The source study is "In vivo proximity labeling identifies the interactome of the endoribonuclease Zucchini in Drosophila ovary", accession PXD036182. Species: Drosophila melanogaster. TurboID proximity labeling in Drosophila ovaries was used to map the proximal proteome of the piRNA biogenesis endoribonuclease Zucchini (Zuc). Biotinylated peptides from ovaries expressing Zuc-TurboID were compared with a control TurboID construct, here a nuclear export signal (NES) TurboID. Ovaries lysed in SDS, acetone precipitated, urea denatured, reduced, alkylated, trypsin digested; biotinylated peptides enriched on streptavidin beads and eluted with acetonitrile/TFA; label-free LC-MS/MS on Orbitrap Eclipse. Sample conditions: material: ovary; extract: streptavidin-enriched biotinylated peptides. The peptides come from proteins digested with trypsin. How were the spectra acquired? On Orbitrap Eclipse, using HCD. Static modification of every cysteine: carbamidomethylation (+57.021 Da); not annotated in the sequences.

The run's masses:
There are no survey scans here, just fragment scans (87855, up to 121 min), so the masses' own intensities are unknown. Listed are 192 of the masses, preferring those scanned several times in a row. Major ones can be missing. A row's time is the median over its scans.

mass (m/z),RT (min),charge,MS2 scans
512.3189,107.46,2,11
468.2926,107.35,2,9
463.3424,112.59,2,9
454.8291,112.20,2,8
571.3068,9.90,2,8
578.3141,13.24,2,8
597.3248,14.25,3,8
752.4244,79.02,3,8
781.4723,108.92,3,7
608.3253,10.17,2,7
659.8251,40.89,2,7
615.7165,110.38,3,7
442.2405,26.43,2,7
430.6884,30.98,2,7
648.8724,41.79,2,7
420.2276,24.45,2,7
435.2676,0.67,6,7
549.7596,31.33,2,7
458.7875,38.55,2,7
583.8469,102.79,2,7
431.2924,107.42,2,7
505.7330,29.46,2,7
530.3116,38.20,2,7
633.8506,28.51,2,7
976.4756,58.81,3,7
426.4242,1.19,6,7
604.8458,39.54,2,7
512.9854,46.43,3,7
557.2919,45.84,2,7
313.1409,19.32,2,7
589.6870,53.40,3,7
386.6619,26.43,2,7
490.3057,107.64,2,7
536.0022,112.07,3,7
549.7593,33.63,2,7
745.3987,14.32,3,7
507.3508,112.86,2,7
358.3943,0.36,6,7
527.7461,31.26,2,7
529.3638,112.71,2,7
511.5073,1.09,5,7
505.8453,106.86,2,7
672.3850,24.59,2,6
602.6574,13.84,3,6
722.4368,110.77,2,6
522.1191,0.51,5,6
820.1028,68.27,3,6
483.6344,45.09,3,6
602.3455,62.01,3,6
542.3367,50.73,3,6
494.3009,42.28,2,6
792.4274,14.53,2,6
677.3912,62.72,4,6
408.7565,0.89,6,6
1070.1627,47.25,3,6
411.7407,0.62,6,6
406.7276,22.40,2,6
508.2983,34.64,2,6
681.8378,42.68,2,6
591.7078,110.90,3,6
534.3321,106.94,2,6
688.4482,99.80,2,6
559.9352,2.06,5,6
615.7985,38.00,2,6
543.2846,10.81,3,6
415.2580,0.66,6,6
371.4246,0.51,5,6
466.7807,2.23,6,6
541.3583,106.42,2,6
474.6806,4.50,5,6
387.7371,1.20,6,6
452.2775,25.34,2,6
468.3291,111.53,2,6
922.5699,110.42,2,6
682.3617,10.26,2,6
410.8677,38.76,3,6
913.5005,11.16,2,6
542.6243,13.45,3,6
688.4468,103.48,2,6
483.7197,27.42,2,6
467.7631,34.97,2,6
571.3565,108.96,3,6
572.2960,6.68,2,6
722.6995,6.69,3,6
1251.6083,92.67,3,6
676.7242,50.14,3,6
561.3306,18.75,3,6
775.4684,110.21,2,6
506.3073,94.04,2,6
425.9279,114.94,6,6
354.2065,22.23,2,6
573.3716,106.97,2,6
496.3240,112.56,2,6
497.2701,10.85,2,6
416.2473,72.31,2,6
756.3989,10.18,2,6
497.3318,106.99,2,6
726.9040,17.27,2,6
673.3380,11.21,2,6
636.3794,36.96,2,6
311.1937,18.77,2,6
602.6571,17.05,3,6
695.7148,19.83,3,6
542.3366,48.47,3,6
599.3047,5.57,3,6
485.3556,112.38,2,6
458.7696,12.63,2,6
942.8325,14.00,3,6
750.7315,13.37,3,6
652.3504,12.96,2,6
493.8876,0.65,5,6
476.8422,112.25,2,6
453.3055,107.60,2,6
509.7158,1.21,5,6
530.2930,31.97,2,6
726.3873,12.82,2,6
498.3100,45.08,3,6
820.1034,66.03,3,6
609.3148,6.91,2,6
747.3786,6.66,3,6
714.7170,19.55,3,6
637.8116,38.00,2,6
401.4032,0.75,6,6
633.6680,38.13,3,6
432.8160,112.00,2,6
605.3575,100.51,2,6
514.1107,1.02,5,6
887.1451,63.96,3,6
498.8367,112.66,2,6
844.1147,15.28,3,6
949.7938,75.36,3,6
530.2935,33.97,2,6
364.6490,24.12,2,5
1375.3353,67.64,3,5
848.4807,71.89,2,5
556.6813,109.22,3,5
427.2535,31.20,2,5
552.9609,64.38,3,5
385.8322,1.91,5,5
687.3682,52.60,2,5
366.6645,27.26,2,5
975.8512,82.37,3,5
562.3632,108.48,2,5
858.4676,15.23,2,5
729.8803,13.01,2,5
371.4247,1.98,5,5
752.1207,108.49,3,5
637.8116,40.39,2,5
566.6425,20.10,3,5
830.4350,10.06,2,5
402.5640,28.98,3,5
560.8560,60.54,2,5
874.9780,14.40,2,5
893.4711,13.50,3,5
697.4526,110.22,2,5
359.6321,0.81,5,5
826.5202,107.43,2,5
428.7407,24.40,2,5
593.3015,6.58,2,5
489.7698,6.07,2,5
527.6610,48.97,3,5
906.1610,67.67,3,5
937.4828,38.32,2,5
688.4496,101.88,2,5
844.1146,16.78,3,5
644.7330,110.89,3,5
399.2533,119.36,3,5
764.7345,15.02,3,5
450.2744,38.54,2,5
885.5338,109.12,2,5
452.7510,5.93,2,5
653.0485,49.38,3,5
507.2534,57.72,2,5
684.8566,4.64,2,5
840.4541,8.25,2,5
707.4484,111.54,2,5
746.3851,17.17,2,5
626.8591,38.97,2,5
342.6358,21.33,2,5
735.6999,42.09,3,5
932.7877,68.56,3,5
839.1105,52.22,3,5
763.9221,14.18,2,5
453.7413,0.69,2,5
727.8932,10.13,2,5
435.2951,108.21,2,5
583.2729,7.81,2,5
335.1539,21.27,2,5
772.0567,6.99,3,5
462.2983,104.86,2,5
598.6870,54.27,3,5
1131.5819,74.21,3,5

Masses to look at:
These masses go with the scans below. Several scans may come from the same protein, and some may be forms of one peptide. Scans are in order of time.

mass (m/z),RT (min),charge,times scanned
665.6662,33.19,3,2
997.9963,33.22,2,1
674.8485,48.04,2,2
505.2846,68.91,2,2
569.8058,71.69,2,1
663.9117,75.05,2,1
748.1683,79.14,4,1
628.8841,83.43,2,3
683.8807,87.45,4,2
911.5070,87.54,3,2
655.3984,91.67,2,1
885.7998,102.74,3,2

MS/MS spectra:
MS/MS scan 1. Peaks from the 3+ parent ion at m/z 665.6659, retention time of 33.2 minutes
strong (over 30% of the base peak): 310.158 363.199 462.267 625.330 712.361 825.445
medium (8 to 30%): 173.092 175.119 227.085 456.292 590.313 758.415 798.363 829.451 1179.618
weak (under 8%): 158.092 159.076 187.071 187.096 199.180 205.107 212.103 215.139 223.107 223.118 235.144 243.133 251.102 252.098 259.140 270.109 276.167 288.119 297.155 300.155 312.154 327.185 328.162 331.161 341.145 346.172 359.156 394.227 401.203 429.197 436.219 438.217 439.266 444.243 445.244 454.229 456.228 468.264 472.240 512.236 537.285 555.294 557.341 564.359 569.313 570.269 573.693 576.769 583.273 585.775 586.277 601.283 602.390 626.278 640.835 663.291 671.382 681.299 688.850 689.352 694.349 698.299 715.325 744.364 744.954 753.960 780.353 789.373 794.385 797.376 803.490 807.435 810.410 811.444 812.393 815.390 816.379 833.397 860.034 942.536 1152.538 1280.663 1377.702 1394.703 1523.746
Peak annotations: [(175.119, "y_1"), (276.167, "y_2"), (363.199, "y_3"), (462.267, "y_4"), (625.330, "y_5"), (712.361, "y_6"), (825.445, "y_7"), (1179.618, "y_8"), (590.313, "y_8^2"), (1280.663, "y_9"), (640.835, "y_9^2"), (1394.703, "y_10"), (1523.746, "y_11"), (173.092, "b_2"), (359.156, "b_4"), (472.240, "b_5"), (601.283, "b_6"), (715.325, "b_7"), (816.379, "b_8"), (585.775, "b_9^2"), (158.092, "y_1-NH3"), (259.140, "y_2-NH3"), (346.172, "y_3-NH3"), (445.244, "y_4-NH3"), (694.349, "y_6-H2O"), (807.435, "y_7-H2O"), (688.850, "y_10-H2O^2"), (810.410, "y_12-NH3^2"), (212.103, "b_3-H2O"), (341.145, "b_4-H2O"), (454.229, "b_5-H2O"), (583.273, "b_6-H2O"), (698.299, "b_7-NH3"), (798.363, "b_8-H2O"), (1152.538, "b_9-H2O"), (576.769, "b_9-H2O^2"), (331.161, "a_4"), (444.243, "a_5"), (159.076, "internal TG"), (187.071, "internal GE"), (215.139, "internal EL-CO"), (223.107, "internal SY-CO"), (243.133, "internal EL"), (251.102, "internal SY"), (270.109, "internal TGE-H2O"), (288.119, "internal TGE"), (300.155, "internal GEL"), (401.203, "internal TGEL"), (429.197, "internal GELE"), (438.217, "internal TK[Biotin]-H2O"), (456.228, "internal TK[Biotin]"), (468.264, "internal K[Biotin]L"), (537.285, "internal K[Biotin]LS-H2O"), (555.294, "internal K[Biotin]LS"), (569.313, "internal TK[Biotin]L"), (570.269, "internal NTK[Biotin]"), (586.277, "b_9^2+i"), (689.352, "y_10-H2O^2+i")]
Potential peptides: {"ATGELENTK[Biotin]LSYVSTR": 0.90}

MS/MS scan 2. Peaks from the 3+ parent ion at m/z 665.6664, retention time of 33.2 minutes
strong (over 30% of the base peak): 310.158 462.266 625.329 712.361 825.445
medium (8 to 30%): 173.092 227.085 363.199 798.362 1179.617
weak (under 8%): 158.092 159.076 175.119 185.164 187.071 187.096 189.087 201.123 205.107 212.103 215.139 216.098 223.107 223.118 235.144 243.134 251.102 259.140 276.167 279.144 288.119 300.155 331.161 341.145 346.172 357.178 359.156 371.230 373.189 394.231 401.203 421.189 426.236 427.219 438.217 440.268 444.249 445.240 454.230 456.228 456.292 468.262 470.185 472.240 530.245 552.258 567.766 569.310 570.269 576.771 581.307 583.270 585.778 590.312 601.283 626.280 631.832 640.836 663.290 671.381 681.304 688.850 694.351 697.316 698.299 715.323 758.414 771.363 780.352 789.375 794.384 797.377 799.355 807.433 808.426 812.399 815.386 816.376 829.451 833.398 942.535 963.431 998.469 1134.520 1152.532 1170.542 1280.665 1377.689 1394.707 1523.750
The same precursor as scan 1 and at about the same time. The peaks in common include scan 1's y_6, y_7, y_8, y_8^2, y_9, y_9^2, y_10 and y_11.
Peak annotations: [(175.119, "y_1"), (276.167, "y_2"), (363.199, "y_3"), (462.266, "y_4"), (625.329, "y_5"), (712.361, "y_6"), (825.445, "y_7"), (1179.617, "y_8"), (590.312, "y_8^2"), (1280.665, "y_9"), (640.836, "y_9^2"), (1394.707, "y_10"), (1523.750, "y_11"), (173.092, "b_2"), (359.156, "b_4"), (472.240, "b_5"), (601.283, "b_6"), (715.323, "b_7"), (816.376, "b_8"), (1170.542, "b_9"), (585.778, "b_9^2"), (158.092, "y_1-NH3"), (259.140, "y_2-NH3"), (346.172, "y_3-NH3"), (445.240, "y_4-NH3"), (694.351, "y_6-H2O"), (807.433, "y_7-H2O"), (808.426, "y_7-NH3"), (581.307, "y_8-H2O^2"), (631.832, "y_9-H2O^2"), (1377.689, "y_10-NH3"), (688.850, "y_10-H2O^2"), (212.103, "b_3-H2O"), (341.145, "b_4-H2O"), (454.230, "b_5-H2O"), (583.270, "b_6-H2O"), (697.316, "b_7-H2O"), (698.299, "b_7-NH3"), (798.362, "b_8-H2O"), (1152.532, "b_9-H2O"), (576.771, "b_9-H2O^2"), (331.161, "a_4"), (159.076, "internal TG"), (187.071, "internal GE"), (189.087, "internal ST"), (201.123, "internal LS"), (215.139, "internal EL-CO"), (216.098, "internal NT"), (223.107, "internal SY-CO"), (243.134, "internal EL"), (251.102, "internal SY"), (288.119, "internal TGE"), (300.155, "internal GEL"), (357.178, "internal LEN"), (401.203, "internal TGEL"), (438.217, "internal TK[Biotin]-H2O"), (440.268, "internal K[Biotin]L-CO"), (456.228, "internal TK[Biotin]"), (468.262, "internal K[Biotin]L"), (552.258, "internal NTK[Biotin]-H2O"), (569.310, "internal TK[Biotin]L"), (570.269, "internal NTK[Biotin]")]
Potential peptides: {"ATGELENTK[Biotin]LSYVSTR": 0.90}

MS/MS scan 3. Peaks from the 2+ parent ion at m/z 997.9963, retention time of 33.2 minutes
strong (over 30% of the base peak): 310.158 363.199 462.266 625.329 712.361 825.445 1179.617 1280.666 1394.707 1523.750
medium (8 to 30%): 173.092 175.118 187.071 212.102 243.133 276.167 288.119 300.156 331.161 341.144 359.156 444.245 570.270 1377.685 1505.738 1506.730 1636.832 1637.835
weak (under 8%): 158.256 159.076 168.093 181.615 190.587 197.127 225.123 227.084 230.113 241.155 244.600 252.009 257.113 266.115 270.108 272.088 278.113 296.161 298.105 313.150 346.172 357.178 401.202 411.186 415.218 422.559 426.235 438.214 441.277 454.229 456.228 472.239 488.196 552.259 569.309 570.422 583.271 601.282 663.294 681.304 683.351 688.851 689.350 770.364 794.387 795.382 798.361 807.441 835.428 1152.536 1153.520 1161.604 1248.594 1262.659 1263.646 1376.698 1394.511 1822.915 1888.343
Same neutral mass as scan 2, in a different charge state and at about the same time. The peaks in common include that scan's y_4, y_5, y_6, y_7, y_8, y_9, y_10 and y_11.
Peak annotations: [(175.118, "y_1"), (276.167, "y_2"), (363.199, "y_3"), (462.266, "y_4"), (625.329, "y_5"), (712.361, "y_6"), (825.445, "y_7"), (1179.617, "y_8"), (1280.666, "y_9"), (1394.707, "y_10"), (1523.750, "y_11"), (1636.832, "y_12"), (173.092, "b_2"), (230.113, "b_3"), (359.156, "b_4"), (472.239, "b_5"), (601.282, "b_6"), (346.172, "y_3-NH3"), (807.441, "y_7-H2O"), (1161.604, "y_8-H2O"), (1262.659, "y_9-H2O"), (1263.646, "y_9-NH3"), (1376.698, "y_10-H2O"), (1377.685, "y_10-NH3"), (688.851, "y_10-H2O^2"), (689.350, "y_10-NH3^2"), (1505.738, "y_11-H2O"), (1506.730, "y_11-NH3"), (212.102, "b_3-H2O"), (341.144, "b_4-H2O"), (454.229, "b_5-H2O"), (583.271, "b_6-H2O"), (798.361, "b_8-H2O"), (1152.536, "b_9-H2O"), (1153.520, "b_9-NH3"), (331.161, "a_4"), (444.245, "a_5"), (159.076, "internal TG"), (187.071, "internal GE"), (225.123, "internal EL-H2O"), (243.133, "internal EL"), (270.108, "internal TGE-H2O"), (288.119, "internal TGE"), (300.156, "internal GEL"), (357.178, "internal LEN"), (401.202, "internal TGEL"), (438.214, "internal TK[Biotin]-H2O"), (456.228, "internal TK[Biotin]"), (552.259, "internal NTK[Biotin]-H2O"), (569.309, "internal TK[Biotin]L"), (570.270, "internal NTK[Biotin]"), (683.351, "internal NTK[Biotin]L"), (1637.835, "y_12+i")]
Potential peptides: {"ATGELENTK[Biotin]LSYVSTR": 0.90}

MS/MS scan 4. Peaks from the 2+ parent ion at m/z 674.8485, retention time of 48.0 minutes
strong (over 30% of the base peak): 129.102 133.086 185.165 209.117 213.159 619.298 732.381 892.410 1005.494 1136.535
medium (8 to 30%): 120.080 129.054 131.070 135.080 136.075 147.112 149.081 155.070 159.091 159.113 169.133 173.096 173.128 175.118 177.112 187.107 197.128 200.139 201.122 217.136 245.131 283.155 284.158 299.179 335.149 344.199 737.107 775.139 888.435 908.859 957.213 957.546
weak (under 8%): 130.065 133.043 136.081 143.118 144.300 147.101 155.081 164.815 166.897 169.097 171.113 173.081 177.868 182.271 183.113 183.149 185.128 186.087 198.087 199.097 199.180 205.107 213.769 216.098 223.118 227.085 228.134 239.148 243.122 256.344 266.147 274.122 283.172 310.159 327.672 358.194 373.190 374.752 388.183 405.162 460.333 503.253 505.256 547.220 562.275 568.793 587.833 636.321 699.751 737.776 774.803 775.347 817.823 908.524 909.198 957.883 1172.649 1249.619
Peak annotations: [(175.118, "y_1"), (335.149, "y_2"), (562.275, "y_4"), (619.298, "y_5"), (732.381, "y_6"), (892.410, "y_7"), (1005.494, "y_8"), (503.253, "y_8^2"), (1136.535, "y_9"), (1249.619, "y_10"), (213.159, "b_2"), (344.199, "b_3"), (185.165, "a_2"), (405.162, "internal MIC"), (133.043, "immonium C(cam)")]
Potential peptides: {"VLMICLGNICR": 0.99}

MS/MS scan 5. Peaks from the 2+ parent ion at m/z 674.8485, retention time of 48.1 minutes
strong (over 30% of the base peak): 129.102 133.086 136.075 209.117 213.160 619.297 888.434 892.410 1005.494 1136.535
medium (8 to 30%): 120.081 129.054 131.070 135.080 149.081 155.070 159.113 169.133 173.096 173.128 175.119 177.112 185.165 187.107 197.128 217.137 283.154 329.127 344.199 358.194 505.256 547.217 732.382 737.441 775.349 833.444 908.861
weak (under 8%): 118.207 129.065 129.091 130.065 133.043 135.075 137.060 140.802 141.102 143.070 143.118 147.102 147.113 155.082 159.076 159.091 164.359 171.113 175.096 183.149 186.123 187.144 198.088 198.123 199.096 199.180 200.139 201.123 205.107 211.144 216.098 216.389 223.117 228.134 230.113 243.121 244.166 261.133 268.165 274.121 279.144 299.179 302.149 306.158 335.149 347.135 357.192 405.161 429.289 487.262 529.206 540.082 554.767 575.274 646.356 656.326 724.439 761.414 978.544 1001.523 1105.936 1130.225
The same precursor as scan 4 and at about the same time. Recurring here: that scan's b_3, y_1, y_2, y_5, y_6, y_7, y_8 and y_9.
Peak annotations: [(175.119, "y_1"), (335.149, "y_2"), (619.297, "y_5"), (732.382, "y_6"), (892.410, "y_7"), (1005.494, "y_8"), (1136.535, "y_9"), (213.160, "b_2"), (344.199, "b_3"), (185.165, "a_2"), (405.161, "internal MIC"), (133.043, "immonium C(cam)")]
Potential peptides: {"VLMICLGNICR": 0.98}

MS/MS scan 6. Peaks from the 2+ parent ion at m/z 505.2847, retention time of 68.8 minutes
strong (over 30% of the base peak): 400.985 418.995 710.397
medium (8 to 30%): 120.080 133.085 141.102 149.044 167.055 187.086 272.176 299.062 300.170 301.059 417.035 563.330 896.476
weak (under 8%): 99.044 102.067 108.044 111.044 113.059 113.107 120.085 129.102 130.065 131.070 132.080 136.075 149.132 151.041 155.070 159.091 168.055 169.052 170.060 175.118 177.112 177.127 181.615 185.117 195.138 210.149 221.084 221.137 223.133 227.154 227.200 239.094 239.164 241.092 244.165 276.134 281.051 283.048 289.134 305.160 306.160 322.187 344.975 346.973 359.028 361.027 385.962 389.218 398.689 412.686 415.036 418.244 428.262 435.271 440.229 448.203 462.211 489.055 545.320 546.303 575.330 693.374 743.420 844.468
Peak annotations: [(175.118, "y_1"), (322.187, "y_2"), (435.271, "y_3"), (563.330, "y_4"), (710.397, "y_5"), (896.476, "y_6"), (300.170, "b_2"), (305.160, "y_2-NH3"), (418.244, "y_3-NH3"), (545.320, "y_4-H2O"), (546.303, "y_4-NH3"), (693.374, "y_5-NH3"), (440.229, "y_6-NH3^2"), (272.176, "a_2"), (389.218, "internal FQL"), (462.211, "internal WFQ"), (120.080, "immonium F"), (159.091, "immonium W")]
Potential peptides: {"LWFQLFR": 0.99}

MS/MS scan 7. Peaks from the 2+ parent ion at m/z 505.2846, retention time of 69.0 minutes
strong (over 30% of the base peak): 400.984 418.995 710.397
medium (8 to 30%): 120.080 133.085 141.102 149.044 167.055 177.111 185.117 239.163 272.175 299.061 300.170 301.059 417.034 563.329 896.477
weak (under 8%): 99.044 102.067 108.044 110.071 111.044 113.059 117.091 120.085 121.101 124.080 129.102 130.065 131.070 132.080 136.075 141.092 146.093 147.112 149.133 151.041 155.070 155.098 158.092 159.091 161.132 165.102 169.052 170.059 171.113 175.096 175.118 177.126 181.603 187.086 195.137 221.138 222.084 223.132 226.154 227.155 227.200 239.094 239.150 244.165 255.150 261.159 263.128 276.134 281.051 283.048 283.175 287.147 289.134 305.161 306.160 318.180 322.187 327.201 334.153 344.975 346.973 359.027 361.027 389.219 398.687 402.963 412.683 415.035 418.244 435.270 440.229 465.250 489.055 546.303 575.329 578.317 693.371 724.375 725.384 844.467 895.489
The same precursor as scan 6 and at about the same time. Recurring here: that scan's b_2, y_1, y_2, y_3, y_4, y_5 and y_6.
Peak annotations: [(175.118, "y_1"), (322.187, "y_2"), (435.270, "y_3"), (563.329, "y_4"), (710.397, "y_5"), (896.477, "y_6"), (300.170, "b_2"), (158.092, "y_1-NH3"), (305.161, "y_2-NH3"), (418.244, "y_3-NH3"), (546.303, "y_4-NH3"), (693.371, "y_5-NH3"), (440.229, "y_6-NH3^2"), (272.175, "a_2"), (389.219, "internal FQL"), (120.080, "immonium F"), (159.091, "immonium W")]
Potential peptides: {"LWFQLFR": 0.99}

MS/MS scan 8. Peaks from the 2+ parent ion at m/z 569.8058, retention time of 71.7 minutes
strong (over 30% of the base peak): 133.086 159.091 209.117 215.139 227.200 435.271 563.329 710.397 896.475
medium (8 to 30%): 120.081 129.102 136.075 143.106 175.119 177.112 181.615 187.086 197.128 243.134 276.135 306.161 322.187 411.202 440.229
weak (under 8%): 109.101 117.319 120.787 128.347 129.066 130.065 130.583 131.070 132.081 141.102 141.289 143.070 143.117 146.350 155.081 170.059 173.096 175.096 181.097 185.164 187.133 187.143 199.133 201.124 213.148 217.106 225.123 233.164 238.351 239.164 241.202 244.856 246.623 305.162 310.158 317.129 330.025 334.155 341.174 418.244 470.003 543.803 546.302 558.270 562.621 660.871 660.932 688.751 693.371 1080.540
Against scan 6, this peptide measures about 129.04 Da heavier. Shared peaks include that scan's y_1, y_2, y_3, y_4, y_5 and y_6.
Peak annotations: [(175.119, "y_1"), (322.187, "y_2"), (435.271, "y_3"), (563.329, "y_4"), (710.397, "y_5"), (896.475, "y_6"), (243.134, "b_2"), (305.162, "y_2-NH3"), (418.244, "y_3-NH3"), (546.302, "y_4-NH3"), (693.371, "y_5-NH3"), (440.229, "y_6-NH3^2"), (225.123, "b_2-H2O"), (411.202, "b_3-H2O"), (558.270, "b_4-H2O"), (215.139, "a_2"), (276.135, "internal FQ"), (306.161, "internal WF-CO"), (334.155, "internal WF"), (120.081, "immonium F"), (159.091, "immonium W")]
Potential peptides: {"ELWFQLFR": 0.99}

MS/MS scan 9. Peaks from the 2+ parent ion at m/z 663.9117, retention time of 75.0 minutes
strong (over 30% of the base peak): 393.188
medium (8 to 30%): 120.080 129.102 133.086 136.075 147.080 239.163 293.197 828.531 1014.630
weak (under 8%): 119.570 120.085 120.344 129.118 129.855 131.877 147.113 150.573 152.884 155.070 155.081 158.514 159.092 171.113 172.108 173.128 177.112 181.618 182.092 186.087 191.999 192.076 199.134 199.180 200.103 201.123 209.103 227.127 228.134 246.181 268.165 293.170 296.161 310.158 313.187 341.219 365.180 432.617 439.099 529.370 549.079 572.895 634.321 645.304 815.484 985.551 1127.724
Peak annotations: [(147.113, "y_1"), (246.181, "y_2"), (529.370, "y_5"), (828.531, "y_7"), (1014.630, "y_9"), (1127.724, "y_10"), (200.103, "b_2"), (313.187, "b_3"), (129.102, "y_1-H2O"), (182.092, "b_2-H2O"), (296.161, "b_3-NH3"), (172.108, "a_2"), (159.092, "immonium W")]
Potential peptides: {"QAISVWLLAVVK": 0.99}

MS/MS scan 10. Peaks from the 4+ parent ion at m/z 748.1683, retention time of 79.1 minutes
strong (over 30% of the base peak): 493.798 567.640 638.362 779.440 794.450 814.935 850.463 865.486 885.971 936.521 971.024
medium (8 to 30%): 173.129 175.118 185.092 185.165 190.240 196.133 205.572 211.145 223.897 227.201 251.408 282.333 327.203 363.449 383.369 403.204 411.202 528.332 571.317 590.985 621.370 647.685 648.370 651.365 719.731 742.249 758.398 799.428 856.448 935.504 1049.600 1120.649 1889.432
Peak annotations: [(638.362, "y_6"), (794.450, "y_8"), (865.486, "y_9"), (936.521, "y_10"), (1049.600, "y_11"), (1120.649, "y_12"), (571.317, "b_5"), (799.428, "b_7"), (758.398, "b_13^2"), (814.935, "b_14^2"), (885.971, "b_16^2"), (590.985, "b_16^3"), (935.504, "b_17^2"), (971.024, "b_18^2"), (647.685, "b_18^3"), (327.203, "internal ALAA")]
Potential peptides: {"TREAIVEKICTDVLAAVALAAGVPHSGLK": 0.90}

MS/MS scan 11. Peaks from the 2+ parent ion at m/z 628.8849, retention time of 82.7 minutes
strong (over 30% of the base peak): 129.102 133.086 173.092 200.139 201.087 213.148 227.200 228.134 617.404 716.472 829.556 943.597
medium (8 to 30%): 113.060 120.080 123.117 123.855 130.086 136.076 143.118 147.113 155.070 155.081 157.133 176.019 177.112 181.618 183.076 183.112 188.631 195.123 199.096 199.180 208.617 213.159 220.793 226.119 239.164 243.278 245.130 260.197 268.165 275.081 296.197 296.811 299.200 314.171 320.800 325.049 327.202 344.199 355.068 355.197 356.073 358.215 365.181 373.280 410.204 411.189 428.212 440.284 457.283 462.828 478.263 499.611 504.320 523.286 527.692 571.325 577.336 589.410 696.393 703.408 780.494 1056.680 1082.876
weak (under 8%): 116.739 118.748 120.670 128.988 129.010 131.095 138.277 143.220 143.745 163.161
Peak annotations: [(147.113, "y_1"), (260.197, "y_2"), (373.280, "y_3"), (504.320, "y_4"), (617.404, "y_5"), (716.472, "y_6"), (829.556, "y_7"), (943.597, "y_8"), (1056.680, "y_9"), (201.087, "b_2"), (314.171, "b_3"), (428.212, "b_4"), (129.102, "y_1-H2O"), (130.086, "y_1-NH3"), (183.076, "b_2-H2O"), (410.204, "b_4-H2O"), (411.189, "b_4-NH3"), (523.286, "b_5-H2O"), (173.092, "a_2"), (327.202, "internal NIV"), (344.199, "internal VLM"), (358.215, "internal LML"), (440.284, "internal LNIV"), (457.283, "internal IVLM")]
Potential peptides: {"EALNIVLMLIK": 0.99}

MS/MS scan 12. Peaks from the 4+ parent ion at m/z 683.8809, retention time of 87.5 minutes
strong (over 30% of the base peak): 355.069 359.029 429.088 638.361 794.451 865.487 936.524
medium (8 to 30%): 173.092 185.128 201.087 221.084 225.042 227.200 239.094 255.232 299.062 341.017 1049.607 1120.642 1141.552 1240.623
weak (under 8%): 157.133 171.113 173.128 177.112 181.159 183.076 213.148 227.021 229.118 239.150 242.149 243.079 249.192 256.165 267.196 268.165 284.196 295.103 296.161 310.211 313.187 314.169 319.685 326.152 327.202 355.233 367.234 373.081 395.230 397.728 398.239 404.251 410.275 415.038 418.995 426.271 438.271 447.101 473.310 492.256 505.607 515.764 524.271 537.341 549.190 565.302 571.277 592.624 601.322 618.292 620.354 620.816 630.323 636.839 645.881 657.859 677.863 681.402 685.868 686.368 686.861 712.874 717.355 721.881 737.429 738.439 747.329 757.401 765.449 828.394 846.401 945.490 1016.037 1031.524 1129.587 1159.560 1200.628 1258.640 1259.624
Relative to scan 10, this peptide measures about 257.15 Da lighter. Shared peaks include that scan's y_6, y_8, y_9, y_10, y_11 and y_12. Moved by the same mass, divided by the ion's charge: that scan's b_5 to 314.169 (b_3 here), b_14^2 to 686.368 (b_12^2 here), b_16^2 to 757.401 (b_14^2 here).
Peak annotations: [(404.251, "y_4"), (638.361, "y_6"), (319.685, "y_6^2"), (737.429, "y_7"), (794.451, "y_8"), (397.728, "y_8^2"), (865.487, "y_9"), (936.524, "y_10"), (1049.607, "y_11"), (1120.642, "y_12"), (645.881, "y_14^2"), (681.402, "y_15^2"), (201.087, "b_2"), (314.169, "b_3"), (1159.560, "b_10"), (1258.640, "b_11"), (686.368, "b_12^2"), (721.881, "b_13^2"), (757.401, "b_14^2"), (620.354, "y_6-H2O"), (183.076, "b_2-H2O"), (296.161, "b_3-H2O"), (395.230, "b_4-H2O"), (524.271, "b_5-H2O"), (765.449, "b_7-H2O"), (1141.552, "b_10-H2O"), (571.277, "b_10-H2O^2"), (1240.623, "b_11-H2O"), (620.816, "b_11-H2O^2"), (712.874, "b_13-H2O^2"), (173.092, "a_2"), (242.149, "internal AAV"), (256.165, "internal LAA"), (284.196, "internal AIV"), (313.187, "internal AAVA"), (327.202, "internal ALAA"), (355.233, "internal VLAA"), (492.256, "internal PHSGL")]
Potential peptides: {"EAIVEKICTDVLAAVALAAGVPHSGLK": 0.99}

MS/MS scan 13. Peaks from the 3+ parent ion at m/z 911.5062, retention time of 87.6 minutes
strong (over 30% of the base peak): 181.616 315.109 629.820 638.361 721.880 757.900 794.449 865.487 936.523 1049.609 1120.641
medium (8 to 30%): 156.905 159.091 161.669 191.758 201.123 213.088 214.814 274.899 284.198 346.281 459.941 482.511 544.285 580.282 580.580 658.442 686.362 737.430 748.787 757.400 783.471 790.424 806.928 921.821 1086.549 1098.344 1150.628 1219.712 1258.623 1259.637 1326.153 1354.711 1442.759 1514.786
Same neutral mass as scan 12, in a different charge state and at about the same time. Recurring here: that scan's b_14^2, y_6, y_7, y_8, y_9, y_10, y_11 and y_12.
Peak annotations: [(638.361, "y_6"), (737.430, "y_7"), (794.449, "y_8"), (865.487, "y_9"), (936.523, "y_10"), (1049.609, "y_11"), (1120.641, "y_12"), (1219.712, "y_13"), (580.282, "b_10^2"), (1258.623, "b_11"), (629.820, "b_11^2"), (686.362, "b_12^2"), (1442.759, "b_13"), (721.880, "b_13^2"), (757.400, "b_14^2"), (806.928, "b_15^2"), (284.198, "internal AIV"), (757.900, "b_14^2+i"), (1259.637, "b_11+i")]
Potential peptides: {"EAIVEKICTDVLAAVALAAGVPHSGLK": 0.99}

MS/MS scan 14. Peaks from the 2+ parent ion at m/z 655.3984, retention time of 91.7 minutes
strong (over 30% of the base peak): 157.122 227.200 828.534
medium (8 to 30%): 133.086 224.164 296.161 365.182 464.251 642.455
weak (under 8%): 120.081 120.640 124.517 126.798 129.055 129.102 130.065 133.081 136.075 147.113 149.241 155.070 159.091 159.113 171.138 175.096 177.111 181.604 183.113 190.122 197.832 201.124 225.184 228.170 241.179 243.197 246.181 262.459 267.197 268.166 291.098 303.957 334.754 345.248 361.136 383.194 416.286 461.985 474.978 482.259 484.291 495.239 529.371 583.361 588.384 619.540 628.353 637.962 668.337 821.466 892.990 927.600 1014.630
Compared with scan 9, the neutral mass is about 17.03 Da lighter. Shared peaks include that scan's y_1, y_2, y_5, y_7 and y_9. Moved by the same mass: that scan's b_3 to 296.161.
Peak annotations: [(147.113, "y_1"), (246.181, "y_2"), (345.248, "y_3"), (416.286, "y_4"), (529.371, "y_5"), (642.455, "y_6"), (828.534, "y_7"), (927.600, "y_8"), (1014.630, "y_9"), (296.161, "b_3"), (383.194, "b_4"), (482.259, "b_5"), (668.337, "b_6"), (129.102, "y_1-H2O"), (228.170, "y_2-H2O"), (365.182, "b_4-H2O"), (464.251, "b_5-H2O"), (268.166, "a_3"), (484.291, "internal WLLA"), (159.091, "immonium W")]
Potential peptides: {"[Gln->pyro-Glu]-QAISVWLLAVVK": 0.99}

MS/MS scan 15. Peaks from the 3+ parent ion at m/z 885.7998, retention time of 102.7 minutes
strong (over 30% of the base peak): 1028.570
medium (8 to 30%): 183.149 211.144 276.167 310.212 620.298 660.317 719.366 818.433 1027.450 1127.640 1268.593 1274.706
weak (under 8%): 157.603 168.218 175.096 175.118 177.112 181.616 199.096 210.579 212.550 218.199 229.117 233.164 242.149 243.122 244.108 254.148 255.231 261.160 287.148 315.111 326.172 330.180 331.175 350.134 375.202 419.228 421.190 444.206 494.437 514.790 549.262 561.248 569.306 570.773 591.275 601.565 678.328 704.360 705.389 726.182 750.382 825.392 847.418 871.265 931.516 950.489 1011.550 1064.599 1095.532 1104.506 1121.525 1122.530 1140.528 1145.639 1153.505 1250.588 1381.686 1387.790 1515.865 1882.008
Peak annotations: [(175.118, "y_1"), (276.167, "y_2"), (549.262, "y_5"), (620.298, "y_6"), (719.366, "y_7"), (818.433, "y_8"), (931.516, "y_9"), (1028.570, "y_10"), (514.790, "y_10^2"), (1127.640, "y_11"), (1274.706, "y_12"), (1387.790, "y_13"), (1515.865, "y_14"), (261.160, "b_2"), (421.190, "b_3"), (678.328, "b_6"), (825.392, "b_7"), (1027.450, "b_9"), (1140.528, "b_10"), (1268.593, "b_11"), (1381.686, "b_12"), (1011.550, "y_10-NH3"), (561.248, "b_5-H2O"), (660.317, "b_6-H2O"), (1122.530, "b_10-H2O"), (1250.588, "b_11-H2O"), (233.164, "a_2"), (183.149, "internal PL-CO"), (211.144, "internal PL"), (229.117, "internal DL"), (242.149, "internal LQ"), (310.212, "internal VPL"), (350.134, "internal FSD"), (444.206, "internal SDLQ")]
Potential peptides: {"FLCASVFSDLQIFVPLVVASADTR": 0.99}

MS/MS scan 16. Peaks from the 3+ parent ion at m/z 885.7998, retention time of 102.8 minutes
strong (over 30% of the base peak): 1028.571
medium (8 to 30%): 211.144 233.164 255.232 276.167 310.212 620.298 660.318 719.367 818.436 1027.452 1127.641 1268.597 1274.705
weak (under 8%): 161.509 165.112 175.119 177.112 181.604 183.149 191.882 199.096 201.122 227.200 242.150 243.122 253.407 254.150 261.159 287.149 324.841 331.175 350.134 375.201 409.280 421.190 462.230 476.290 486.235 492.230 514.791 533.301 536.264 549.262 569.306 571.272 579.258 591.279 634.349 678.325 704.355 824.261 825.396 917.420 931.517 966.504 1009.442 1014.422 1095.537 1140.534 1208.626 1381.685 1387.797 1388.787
Same precursor as scan 15 and at about the same time. Recurring here: that scan's y_7, y_8, y_9, y_10, y_10^2, y_11, y_12 and y_13.
Peak annotations: [(175.119, "y_1"), (276.167, "y_2"), (462.230, "y_4"), (549.262, "y_5"), (620.298, "y_6"), (719.367, "y_7"), (818.436, "y_8"), (931.517, "y_9"), (1028.571, "y_10"), (514.791, "y_10^2"), (1127.641, "y_11"), (1274.705, "y_12"), (1387.797, "y_13"), (261.159, "b_2"), (421.190, "b_3"), (492.230, "b_4"), (579.258, "b_5"), (678.325, "b_6"), (825.396, "b_7"), (1027.452, "b_9"), (1140.534, "b_10"), (1268.597, "b_11"), (1381.685, "b_12"), (660.318, "b_6-H2O"), (1009.442, "b_9-H2O"), (233.164, "a_2"), (183.149, "internal PL-CO"), (211.144, "internal PL"), (242.150, "internal LQ"), (310.212, "internal VPL"), (350.134, "internal FSD"), (409.280, "internal VPLV")]
Potential peptides: {"FLCASVFSDLQIFVPLVVASADTR": 0.99}

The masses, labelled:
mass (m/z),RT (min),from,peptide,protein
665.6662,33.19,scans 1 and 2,ATGELENTK[Biotin]LSYVSTR,CG8858
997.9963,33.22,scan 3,ATGELENTK[Biotin]LSYVSTR,CG8858
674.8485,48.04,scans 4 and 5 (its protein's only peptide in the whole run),VLMICLGNICR,primo-1 (rests on one peptide)
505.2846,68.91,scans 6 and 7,LWFQLFR,CG8858
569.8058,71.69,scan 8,ELWFQLFR,CG8858
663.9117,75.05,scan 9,QAISVWLLAVVK,CG8858
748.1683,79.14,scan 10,TREAIVEKICTDVLAAVALAAGVPHSGLK,CG8858
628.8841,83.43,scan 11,EALNIVLMLIK,CG8858
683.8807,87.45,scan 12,EAIVEKICTDVLAAVALAAGVPHSGLK,CG8858
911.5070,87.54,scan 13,EAIVEKICTDVLAAVALAAGVPHSGLK,CG8858
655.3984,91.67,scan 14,[Gln->pyro-Glu]-QAISVWLLAVVK,CG8858
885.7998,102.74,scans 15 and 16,FLCASVFSDLQIFVPLVVASADTR,CG8858

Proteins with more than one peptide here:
- Scans 1, 2, 3, 6, 7, 8, 9, 10, 11, 12, 13, 14, 15 and 16: 8 peptides of Proteasome-associated protein ECM29 homolog (CG8858, Q9V677). These scans cover residues 220-243, 960-971, 1226-1233, 1325-1340, 1797-1825 and 1827-1837 of its 1890 residues.